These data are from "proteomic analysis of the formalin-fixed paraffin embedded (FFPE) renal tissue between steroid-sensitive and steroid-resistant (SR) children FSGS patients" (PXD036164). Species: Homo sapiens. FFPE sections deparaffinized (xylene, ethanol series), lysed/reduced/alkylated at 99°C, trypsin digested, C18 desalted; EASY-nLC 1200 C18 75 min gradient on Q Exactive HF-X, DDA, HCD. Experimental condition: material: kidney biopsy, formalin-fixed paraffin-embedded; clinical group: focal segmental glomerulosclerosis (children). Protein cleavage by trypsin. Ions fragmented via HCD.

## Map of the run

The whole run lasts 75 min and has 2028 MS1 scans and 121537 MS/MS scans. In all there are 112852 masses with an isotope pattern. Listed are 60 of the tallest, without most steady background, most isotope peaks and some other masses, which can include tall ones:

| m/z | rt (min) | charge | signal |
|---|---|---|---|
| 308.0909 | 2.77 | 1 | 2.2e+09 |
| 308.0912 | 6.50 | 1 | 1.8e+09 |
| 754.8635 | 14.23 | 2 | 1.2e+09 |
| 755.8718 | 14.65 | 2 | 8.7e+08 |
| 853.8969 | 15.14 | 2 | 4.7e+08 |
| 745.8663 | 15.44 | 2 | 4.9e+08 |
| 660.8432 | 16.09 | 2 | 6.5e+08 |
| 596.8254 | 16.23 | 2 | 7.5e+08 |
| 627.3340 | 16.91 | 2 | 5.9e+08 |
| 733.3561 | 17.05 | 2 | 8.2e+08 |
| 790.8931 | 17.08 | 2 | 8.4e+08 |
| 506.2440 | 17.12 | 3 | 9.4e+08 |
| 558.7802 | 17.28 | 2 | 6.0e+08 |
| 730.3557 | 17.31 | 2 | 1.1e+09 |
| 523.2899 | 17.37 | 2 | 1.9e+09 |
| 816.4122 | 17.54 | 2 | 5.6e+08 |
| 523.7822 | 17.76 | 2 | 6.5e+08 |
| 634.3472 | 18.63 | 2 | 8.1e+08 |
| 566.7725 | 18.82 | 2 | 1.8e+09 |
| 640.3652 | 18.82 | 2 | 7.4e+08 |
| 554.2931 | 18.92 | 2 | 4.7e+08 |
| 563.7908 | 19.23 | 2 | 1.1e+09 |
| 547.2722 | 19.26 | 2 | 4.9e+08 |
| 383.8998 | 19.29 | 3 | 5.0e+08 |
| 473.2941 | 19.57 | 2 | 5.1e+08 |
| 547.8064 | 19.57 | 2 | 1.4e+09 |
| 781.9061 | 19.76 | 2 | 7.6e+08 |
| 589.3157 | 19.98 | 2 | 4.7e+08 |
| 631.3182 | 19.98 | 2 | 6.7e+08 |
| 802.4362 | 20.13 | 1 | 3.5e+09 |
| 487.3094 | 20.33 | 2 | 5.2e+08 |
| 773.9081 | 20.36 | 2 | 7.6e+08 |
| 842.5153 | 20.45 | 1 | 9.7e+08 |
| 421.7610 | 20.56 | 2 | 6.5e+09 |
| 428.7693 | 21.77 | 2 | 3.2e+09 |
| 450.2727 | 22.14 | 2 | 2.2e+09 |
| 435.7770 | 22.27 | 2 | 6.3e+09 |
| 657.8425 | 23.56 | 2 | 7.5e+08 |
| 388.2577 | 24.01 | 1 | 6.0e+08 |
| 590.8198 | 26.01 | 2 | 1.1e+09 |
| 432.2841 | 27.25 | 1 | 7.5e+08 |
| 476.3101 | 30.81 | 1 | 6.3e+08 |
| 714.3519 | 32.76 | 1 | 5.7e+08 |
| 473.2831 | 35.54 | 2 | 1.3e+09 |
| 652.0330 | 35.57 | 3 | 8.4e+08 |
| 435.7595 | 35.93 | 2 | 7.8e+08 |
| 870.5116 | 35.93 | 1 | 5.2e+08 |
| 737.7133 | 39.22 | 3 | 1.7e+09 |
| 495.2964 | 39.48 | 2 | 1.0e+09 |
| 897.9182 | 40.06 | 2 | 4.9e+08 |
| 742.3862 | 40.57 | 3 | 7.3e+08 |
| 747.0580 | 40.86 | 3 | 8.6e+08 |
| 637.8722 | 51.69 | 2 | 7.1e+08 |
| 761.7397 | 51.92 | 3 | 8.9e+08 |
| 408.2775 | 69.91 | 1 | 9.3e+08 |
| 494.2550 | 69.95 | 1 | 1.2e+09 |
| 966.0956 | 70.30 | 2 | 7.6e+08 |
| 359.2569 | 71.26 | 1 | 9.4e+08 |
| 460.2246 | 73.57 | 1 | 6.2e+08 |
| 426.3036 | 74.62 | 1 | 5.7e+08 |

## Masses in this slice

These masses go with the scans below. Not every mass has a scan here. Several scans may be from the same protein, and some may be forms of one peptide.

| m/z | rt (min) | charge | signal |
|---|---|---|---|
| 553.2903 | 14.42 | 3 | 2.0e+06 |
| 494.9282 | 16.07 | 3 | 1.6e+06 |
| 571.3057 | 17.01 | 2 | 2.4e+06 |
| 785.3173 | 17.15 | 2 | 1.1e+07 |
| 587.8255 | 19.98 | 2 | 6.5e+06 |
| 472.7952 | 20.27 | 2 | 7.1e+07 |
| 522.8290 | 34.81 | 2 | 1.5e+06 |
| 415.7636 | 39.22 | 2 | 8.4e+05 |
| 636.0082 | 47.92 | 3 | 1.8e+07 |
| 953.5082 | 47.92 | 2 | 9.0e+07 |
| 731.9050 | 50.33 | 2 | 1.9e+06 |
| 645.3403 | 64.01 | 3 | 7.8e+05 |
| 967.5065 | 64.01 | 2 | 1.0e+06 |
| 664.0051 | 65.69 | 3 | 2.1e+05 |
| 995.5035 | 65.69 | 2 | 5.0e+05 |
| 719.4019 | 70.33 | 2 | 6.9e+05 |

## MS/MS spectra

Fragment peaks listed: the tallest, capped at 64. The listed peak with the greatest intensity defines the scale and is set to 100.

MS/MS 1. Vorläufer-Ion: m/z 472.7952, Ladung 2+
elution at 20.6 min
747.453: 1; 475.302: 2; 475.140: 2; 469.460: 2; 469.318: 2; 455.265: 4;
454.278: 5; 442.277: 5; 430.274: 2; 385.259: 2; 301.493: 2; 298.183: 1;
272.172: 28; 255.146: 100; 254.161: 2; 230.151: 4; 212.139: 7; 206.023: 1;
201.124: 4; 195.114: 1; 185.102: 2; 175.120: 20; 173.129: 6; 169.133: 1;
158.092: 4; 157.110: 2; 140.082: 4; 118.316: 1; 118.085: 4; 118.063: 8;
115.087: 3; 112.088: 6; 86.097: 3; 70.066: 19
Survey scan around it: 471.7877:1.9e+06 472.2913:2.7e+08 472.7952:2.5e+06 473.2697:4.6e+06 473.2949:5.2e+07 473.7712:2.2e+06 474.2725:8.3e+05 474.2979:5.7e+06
Peak labels: no assignments
Candidate peptides: not identified

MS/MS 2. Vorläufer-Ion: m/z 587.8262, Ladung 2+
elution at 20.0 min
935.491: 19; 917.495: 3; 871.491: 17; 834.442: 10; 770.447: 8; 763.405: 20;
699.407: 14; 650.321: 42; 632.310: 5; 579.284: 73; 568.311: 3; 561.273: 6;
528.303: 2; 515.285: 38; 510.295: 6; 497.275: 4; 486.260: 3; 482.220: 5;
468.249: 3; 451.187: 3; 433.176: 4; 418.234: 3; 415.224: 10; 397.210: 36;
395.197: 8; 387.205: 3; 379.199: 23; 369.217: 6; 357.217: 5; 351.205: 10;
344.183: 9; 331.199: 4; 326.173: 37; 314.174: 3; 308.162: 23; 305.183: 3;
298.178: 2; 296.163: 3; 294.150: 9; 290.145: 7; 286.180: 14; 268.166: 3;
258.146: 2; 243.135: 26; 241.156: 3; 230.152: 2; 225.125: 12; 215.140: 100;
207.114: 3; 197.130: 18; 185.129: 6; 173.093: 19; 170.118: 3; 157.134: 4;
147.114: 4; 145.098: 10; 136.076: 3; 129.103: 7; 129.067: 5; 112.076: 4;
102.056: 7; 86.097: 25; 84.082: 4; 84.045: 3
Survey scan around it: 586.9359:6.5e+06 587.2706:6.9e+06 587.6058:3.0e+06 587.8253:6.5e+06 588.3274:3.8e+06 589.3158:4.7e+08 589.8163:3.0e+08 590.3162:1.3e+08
Peak labels: no assignments
Candidate peptides: not identified

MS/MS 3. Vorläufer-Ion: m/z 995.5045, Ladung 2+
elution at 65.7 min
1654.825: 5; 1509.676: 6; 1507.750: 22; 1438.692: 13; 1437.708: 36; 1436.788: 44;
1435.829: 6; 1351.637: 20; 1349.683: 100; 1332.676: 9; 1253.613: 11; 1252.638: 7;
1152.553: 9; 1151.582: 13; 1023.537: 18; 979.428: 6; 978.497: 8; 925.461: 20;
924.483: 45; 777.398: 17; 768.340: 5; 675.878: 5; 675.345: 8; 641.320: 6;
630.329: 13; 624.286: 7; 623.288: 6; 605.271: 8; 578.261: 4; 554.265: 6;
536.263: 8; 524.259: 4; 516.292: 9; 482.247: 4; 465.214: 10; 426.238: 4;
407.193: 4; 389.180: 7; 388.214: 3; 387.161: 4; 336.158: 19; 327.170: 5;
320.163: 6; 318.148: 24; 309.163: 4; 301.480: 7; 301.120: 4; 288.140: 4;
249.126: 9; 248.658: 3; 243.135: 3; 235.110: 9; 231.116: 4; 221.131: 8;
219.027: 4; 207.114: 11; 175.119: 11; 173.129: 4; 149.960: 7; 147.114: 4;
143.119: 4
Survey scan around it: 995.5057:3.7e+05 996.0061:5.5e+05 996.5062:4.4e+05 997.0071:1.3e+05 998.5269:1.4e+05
Peak labels:
175.12 → y1+
516.29 → y5+
630.33 → y6+
777.40 → y7+
924.48 → y8+
1023.54 → y9+
1151.58 → y10+
1252.64 → y11+
1349.68 → y12+
675.35 → y12++
1507.75 → y14+
1654.83 → y15+
235.11 → b2+
336.16 → b3+
554.27 → b5+
1332.68 → y12-NH3+
318.15 → b3-H2O+
465.21 → b4-H2O+
623.29 → b6-H2O+
207.11 → a2+
407.19 → int. TFAS
Candidate peptides:
1) SFTFASPTQVFFNGANVR	high
Source protein: ATP synthase F(1) complex subunit delta, mitochondrial (ATP5F1D, P30049)

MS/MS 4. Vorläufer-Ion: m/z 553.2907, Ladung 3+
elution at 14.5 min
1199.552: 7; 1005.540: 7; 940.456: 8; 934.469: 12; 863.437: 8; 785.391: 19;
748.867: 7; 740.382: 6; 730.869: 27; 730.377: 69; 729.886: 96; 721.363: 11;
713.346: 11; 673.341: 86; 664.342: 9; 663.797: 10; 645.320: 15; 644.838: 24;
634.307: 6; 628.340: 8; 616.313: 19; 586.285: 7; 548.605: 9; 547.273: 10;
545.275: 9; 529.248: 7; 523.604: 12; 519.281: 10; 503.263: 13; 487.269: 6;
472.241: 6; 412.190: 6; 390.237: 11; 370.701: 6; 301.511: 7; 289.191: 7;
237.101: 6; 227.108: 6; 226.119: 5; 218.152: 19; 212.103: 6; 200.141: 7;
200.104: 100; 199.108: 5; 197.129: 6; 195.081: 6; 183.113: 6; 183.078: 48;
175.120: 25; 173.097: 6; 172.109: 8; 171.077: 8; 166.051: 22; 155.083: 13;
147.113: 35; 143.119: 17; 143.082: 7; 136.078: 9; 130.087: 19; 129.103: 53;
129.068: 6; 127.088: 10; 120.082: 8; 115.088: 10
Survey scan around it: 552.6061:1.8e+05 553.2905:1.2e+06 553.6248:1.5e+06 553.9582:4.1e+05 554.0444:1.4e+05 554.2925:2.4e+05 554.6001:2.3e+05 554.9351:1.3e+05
Peak labels:
147.11 → y1+
218.15 → y2+
289.19 → y3+
390.24 → y4+
519.28 → y5+
634.31 → y6+
863.44 → y8+
934.47 → y9+
1005.54 → y10+
503.26 → y10++
616.31 → y12++
644.84 → y13++
673.34 → y14++
729.89 → y15++
200.10 → b2+
129.10 → y1-H2O+
130.09 → y1-NH3+
200.14 → y2-H2O+
664.34 → y14-H2O++
721.36 → y15-NH3++
785.39 → y16-NH3++
183.08 → b2-NH3+
172.11 → a2+
547.27 → precursor-H2O+++
115.09 → int. AA-CO
127.09 → int. GP-CO
143.08 → int. AA
155.08 → int. GP
212.10 → int. GGP
Candidate peptides:
1) AQLGGPEAAK[+14.0157]SDETAAK	fairly high
Source protein: Heat shock protein beta-1 (HSPB1, P04792)

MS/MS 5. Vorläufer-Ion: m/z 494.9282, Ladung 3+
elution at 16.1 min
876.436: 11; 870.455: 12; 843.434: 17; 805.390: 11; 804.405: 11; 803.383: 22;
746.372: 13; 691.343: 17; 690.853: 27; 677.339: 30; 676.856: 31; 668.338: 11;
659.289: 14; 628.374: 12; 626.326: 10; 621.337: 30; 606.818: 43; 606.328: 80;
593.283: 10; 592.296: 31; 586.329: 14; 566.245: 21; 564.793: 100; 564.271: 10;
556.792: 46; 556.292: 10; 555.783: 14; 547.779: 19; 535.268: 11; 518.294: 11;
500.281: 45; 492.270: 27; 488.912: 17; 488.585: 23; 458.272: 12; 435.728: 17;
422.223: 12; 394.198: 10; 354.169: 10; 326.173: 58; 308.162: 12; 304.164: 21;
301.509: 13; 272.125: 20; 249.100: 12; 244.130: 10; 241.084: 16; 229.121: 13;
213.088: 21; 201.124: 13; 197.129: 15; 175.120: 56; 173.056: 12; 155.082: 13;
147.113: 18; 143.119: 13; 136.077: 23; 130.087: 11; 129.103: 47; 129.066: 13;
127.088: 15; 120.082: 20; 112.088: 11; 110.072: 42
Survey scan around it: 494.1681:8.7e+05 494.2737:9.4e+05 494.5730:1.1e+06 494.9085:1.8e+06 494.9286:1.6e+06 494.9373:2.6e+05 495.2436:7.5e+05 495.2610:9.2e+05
Peak labels:
175.12 → y1+
304.16 → y2+
870.46 → y7+
435.73 → y7++
492.27 → y8++
556.79 → y9++
606.33 → y10++
173.06 → b2+
272.13 → b3+
547.78 → y9-H2O++
244.13 → a3+
110.07 → immonium H
112.09 → immonium R-NH3
Candidate peptides:
1) DGVVEITGK[+14.0157]HEER	medium
2) DGVVEITGKHE[+14.0157]ER	very low
Same sequence; the site is what is uncertain.
Source protein: Heat shock protein beta-1 (HSPB1, P04792)

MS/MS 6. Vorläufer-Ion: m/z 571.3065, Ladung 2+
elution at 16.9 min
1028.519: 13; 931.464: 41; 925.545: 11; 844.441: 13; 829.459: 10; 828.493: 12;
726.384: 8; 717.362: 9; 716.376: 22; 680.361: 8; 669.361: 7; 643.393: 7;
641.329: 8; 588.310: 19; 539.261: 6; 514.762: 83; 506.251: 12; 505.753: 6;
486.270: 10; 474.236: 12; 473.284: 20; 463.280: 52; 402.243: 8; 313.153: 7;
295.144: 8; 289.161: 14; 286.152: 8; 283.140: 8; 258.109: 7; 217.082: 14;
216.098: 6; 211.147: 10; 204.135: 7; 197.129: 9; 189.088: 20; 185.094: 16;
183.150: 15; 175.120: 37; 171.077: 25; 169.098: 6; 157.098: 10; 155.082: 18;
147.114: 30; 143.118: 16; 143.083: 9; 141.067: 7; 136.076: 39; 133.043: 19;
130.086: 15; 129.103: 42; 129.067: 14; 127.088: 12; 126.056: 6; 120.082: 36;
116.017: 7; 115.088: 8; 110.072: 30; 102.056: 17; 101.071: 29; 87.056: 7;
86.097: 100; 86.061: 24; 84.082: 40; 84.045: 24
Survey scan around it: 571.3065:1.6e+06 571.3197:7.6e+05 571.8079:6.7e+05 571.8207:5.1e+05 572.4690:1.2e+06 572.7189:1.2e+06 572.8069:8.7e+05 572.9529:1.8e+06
Peak labels:
175.12 → y1+
289.16 → y3+
402.24 → y4+
473.28 → y5+
588.31 → y6+
716.38 → y7+
844.44 → y8+
931.46 → y9+
1028.52 → y10+
514.76 → y10++
211.15 → b2+
286.15 → y6-NH3++
505.75 → y10-H2O++
506.25 → y10-NH3++
183.15 → a2+
295.14 → int. PSQ-H2O
313.15 → int. PSQ
84.05 → immonium Q-NH3
86.10 → immonium L/I
101.07 → immonium Q
Candidate peptides:
1) IPSQQDALGGR	high
Source protein: Laminin subunit alpha-1 (LAMA1, P25391)

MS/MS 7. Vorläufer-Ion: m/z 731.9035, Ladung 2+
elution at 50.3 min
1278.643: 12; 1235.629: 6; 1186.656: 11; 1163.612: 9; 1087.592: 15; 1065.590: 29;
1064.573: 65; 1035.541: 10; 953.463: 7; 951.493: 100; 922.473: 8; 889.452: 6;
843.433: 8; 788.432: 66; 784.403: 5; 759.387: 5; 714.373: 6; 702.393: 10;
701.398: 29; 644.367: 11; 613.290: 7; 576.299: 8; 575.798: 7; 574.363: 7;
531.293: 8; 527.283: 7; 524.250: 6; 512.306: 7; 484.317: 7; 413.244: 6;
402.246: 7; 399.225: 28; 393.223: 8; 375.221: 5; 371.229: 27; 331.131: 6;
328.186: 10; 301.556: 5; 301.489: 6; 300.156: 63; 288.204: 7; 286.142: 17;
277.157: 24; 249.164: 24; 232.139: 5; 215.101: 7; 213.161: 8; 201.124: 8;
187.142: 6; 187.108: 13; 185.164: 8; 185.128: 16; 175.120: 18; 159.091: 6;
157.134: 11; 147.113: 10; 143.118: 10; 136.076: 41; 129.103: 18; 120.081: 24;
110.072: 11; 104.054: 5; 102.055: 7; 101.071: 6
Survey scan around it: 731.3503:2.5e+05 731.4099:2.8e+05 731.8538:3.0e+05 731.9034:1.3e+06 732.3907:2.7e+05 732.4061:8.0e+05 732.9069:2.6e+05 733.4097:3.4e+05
Peak labels:
175.12 → y1+
288.20 → y2+
402.25 → y3+
531.29 → y4+
644.37 → y5+
701.40 → y6+
788.43 → y7+
951.49 → y8+
1064.57 → y9+
185.13 → b2+
300.16 → b3+
399.23 → b4+
512.31 → b5+
157.13 → a2+
371.23 → a4+
484.32 → a5+
185.16 → int. VL-CO
213.16 → int. VL
277.16 → int. LY
286.14 → int. ADV
328.19 → int. DVL
102.06 → immonium E
136.08 → immonium Y
Candidate peptides:
1) LADVLYSGLENIR	high
Source protein: Laminin subunit alpha-1 (LAMA1, P25391)

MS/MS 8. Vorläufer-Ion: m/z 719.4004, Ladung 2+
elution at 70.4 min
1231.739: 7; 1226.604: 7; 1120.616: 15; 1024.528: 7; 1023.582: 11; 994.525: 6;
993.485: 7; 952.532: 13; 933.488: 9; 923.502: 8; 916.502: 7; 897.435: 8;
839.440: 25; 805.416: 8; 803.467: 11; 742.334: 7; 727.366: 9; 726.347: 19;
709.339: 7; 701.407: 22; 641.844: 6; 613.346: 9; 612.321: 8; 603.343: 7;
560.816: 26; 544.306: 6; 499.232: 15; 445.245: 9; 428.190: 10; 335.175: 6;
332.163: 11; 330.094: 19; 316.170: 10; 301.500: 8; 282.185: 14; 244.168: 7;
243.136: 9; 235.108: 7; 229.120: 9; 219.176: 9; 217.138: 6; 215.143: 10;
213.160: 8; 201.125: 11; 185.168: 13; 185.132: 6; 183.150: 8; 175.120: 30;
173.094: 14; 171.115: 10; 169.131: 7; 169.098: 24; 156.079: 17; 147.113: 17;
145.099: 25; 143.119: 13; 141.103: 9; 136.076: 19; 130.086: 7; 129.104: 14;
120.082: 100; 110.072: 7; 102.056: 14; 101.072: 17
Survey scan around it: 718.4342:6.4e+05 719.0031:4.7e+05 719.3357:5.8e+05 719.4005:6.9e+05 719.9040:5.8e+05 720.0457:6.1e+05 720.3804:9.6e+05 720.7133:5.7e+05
Peak labels:
156.08 → y1+
428.19 → y4+
499.23 → y5+
612.32 → y6+
726.35 → y7+
839.44 → y8+
952.53 → y9+
1023.58 → y10+
1120.62 → y11+
560.82 → y11++
171.12 → b2+
709.34 → y7-NH3+
143.12 → a2+
282.19 → int. PAI
316.17 → int. FPA
110.07 → immonium H
120.08 → immonium F
Candidate peptides:
1) GLFPAILNLASNAH	high
Source protein: Laminin subunit alpha-1 (LAMA1, P25391)

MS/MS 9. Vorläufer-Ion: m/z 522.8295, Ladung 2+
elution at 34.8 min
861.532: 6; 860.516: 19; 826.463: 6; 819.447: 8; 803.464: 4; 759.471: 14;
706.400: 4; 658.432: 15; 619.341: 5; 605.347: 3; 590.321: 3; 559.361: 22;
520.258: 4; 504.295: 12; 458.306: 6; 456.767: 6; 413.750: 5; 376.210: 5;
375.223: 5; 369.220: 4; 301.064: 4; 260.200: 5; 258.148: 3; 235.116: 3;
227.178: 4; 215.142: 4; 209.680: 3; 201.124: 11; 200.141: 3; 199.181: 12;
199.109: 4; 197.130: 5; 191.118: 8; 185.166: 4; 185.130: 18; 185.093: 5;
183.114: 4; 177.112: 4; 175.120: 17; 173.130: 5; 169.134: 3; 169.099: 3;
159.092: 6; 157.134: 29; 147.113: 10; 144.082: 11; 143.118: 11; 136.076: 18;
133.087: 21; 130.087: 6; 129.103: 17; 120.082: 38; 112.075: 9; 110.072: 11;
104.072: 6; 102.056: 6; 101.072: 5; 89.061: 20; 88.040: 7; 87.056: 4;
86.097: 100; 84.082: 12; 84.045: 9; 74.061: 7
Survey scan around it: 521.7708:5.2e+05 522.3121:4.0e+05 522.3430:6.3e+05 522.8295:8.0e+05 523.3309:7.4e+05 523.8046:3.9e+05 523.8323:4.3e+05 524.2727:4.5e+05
Peak labels:
175.12 → y1+
458.31 → y4+
559.36 → y5+
658.43 → y6+
759.47 → y7+
860.52 → y8+
185.13 → b2+
369.22 → b4-H2O+
157.13 → a2+
74.06 → immonium T
86.10 → immonium L/I
Candidate peptides:
1) ALTTVTALVR	high
Source protein: Sphingomyelin phosphodiesterase (SMPD1, P17405)

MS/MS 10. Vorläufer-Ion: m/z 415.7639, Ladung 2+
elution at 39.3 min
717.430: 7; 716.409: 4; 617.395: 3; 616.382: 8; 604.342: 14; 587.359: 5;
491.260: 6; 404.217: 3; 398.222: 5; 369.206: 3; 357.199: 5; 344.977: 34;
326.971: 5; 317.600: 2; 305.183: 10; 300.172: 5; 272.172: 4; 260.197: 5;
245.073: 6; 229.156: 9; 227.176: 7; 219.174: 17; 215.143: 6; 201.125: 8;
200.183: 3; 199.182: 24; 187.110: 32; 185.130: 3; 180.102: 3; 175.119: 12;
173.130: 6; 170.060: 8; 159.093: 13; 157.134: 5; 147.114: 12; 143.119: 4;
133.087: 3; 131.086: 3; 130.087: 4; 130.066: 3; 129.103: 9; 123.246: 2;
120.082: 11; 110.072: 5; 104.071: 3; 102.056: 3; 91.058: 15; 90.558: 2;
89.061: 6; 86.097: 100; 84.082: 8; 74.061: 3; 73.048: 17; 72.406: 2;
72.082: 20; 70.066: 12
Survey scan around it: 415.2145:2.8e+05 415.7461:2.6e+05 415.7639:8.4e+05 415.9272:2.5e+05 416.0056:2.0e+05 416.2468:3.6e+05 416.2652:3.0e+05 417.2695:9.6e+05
Peak labels:
147.11 → y1+
305.18 → y3+
491.26 → y4+
604.34 → y5+
717.43 → y6+
227.18 → b2+
129.10 → y1-H2O+
130.09 → y1-NH3+
201.13 → y2-NH3+
199.18 → a2+
84.08 → immonium K-NH3
86.10 → immonium L/I
159.09 → immonium W
200.18 → a2+ isotope
Candidate peptides:
1) LLLWSAK	high
Source protein: Laminin subunit alpha-1 (LAMA1, P25391)

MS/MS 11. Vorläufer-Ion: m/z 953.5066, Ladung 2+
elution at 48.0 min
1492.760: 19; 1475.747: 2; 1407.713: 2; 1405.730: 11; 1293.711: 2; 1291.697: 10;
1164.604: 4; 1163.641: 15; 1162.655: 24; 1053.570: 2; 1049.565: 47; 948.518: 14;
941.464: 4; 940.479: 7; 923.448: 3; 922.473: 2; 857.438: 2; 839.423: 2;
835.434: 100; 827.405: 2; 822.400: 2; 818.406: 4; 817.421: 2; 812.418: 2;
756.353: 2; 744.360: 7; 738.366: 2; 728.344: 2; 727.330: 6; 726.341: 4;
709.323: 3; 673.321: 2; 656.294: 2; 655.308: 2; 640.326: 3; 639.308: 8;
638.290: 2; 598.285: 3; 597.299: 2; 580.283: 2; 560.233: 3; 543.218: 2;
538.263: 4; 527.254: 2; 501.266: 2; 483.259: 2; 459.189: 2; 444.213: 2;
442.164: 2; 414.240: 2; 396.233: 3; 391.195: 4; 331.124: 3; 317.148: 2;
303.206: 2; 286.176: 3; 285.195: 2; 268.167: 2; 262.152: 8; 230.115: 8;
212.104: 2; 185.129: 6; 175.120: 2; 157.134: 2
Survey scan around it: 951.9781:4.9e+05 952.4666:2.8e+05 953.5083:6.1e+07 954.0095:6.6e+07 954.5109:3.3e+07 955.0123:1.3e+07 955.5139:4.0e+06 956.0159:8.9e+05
Peak labels:
175.12 → y1+
262.15 → y2+
391.20 → y3+
538.26 → y4+
639.31 → y5+
738.37 → y6+
835.43 → y7+
948.52 → y8+
1049.57 → y9+
1162.66 → y10+
1291.70 → y11+
1405.73 → y12+
1492.76 → y13+
185.13 → b2+
286.18 → b3+
414.24 → b4+
501.27 → b5+
744.36 → b7+
857.44 → b8+
817.42 → y7-H2O+
818.41 → y7-NH3+
1475.75 → y13-NH3+
268.17 → b3-H2O+
483.26 → b5-H2O+
597.30 → b6-H2O+
598.29 → b6-NH3+
726.34 → b7-H2O+
727.33 → b7-NH3+
839.42 → b8-H2O+
940.48 → b9-H2O+
941.46 → b9-NH3+
1053.57 → b10-H2O+
157.13 → a2+
212.10 → int. TQ-H2O
230.12 → int. TQ
317.15 → int. TQS
331.12 → int. SNE
444.21 → int. SNEI
Candidate peptides:
1) LATQSNEITIPVTFESR	high
Source protein: Heat shock protein beta-1 (HSPB1, P04792)

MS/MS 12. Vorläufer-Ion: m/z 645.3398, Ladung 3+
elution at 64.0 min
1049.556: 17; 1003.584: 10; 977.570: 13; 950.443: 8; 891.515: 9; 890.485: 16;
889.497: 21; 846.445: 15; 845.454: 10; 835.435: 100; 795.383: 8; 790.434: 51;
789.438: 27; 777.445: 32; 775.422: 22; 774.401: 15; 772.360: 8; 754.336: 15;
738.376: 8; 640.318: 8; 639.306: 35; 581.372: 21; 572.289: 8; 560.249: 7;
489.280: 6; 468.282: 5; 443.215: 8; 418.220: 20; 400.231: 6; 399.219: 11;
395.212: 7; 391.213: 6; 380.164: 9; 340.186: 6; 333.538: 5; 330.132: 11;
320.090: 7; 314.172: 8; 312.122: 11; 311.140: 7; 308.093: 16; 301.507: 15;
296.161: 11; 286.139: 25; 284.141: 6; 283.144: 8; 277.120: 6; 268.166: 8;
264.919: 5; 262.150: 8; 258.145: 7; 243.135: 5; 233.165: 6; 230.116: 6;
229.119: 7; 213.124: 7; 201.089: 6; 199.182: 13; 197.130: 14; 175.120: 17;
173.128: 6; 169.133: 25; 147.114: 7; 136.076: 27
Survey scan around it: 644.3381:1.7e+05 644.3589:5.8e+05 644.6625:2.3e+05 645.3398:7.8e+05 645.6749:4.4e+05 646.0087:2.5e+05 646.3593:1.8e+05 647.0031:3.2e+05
Compared with scan 11, the neutral mass is about 28.00 Da heavier. Recurring here: that scan's y1+, y2+, y5+, y6+, y7+ and y9+. Moved by the same mass: scan 11's b2+ to 213.12, b3+ to 314.17, b7+ to 772.36.
Peak labels:
175.12 → y1+
262.15 → y2+
639.31 → y5+
738.38 → y6+
835.44 → y7+
418.22 → y7++
1049.56 → y9+
213.12 → b2+
314.17 → b3+
772.36 → b7+
296.16 → b3-H2O+
754.34 → b7-H2O+
Candidate peptides:
1) [+27.9949]-LATQSNEITIPVTFESR	fairly high
Source protein: Heat shock protein beta-1 (HSPB1, P04792)

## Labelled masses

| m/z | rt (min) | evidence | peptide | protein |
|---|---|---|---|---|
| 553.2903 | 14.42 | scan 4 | AQLGGPEAAK[+14.0157]SDETAAK | HSPB1 |
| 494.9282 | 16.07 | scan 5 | DGVVEITGK[+14.0157]HEER (site uncertain) | HSPB1 |
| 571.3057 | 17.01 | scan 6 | IPSQQDALGGR | LAMA1 |
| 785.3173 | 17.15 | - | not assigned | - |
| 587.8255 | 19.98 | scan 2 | not assigned | - |
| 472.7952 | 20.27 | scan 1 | not assigned | - |
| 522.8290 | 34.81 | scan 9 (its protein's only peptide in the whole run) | ALTTVTALVR | SMPD1 (rests on one peptide) |
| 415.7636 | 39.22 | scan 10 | LLLWSAK | LAMA1 |
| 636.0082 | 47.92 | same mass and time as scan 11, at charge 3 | LATQSNEITIPVTFESR | HSPB1 |
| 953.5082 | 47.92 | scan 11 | LATQSNEITIPVTFESR | HSPB1 |
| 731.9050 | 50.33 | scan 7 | LADVLYSGLENIR | LAMA1 |
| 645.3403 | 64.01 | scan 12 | [+27.9949]-LATQSNEITIPVTFESR | HSPB1 |
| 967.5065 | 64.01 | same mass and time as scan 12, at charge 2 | [+27.9949]-LATQSNEITIPVTFESR | HSPB1 |
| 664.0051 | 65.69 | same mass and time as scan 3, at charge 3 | SFTFASPTQVFFNGANVR | ATP5F1D |
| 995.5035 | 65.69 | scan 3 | SFTFASPTQVFFNGANVR | ATP5F1D |
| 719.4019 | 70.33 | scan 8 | GLFPAILNLASNAH | LAMA1 |

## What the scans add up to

- Scans 4, 5, 11 and 12: 3 peptides of Heat shock protein beta-1 (HSPB1, P04792). These scans cover residues 115-127 and 172-205 of its 205 residues.
- Scans 6, 7, 8 and 10: 4 peptides of Laminin subunit alpha-1 (LAMA1, P25391). These scans cover residues 21-34, 539-549, 1841-1847 and 1881-1893 of its 3075 residues.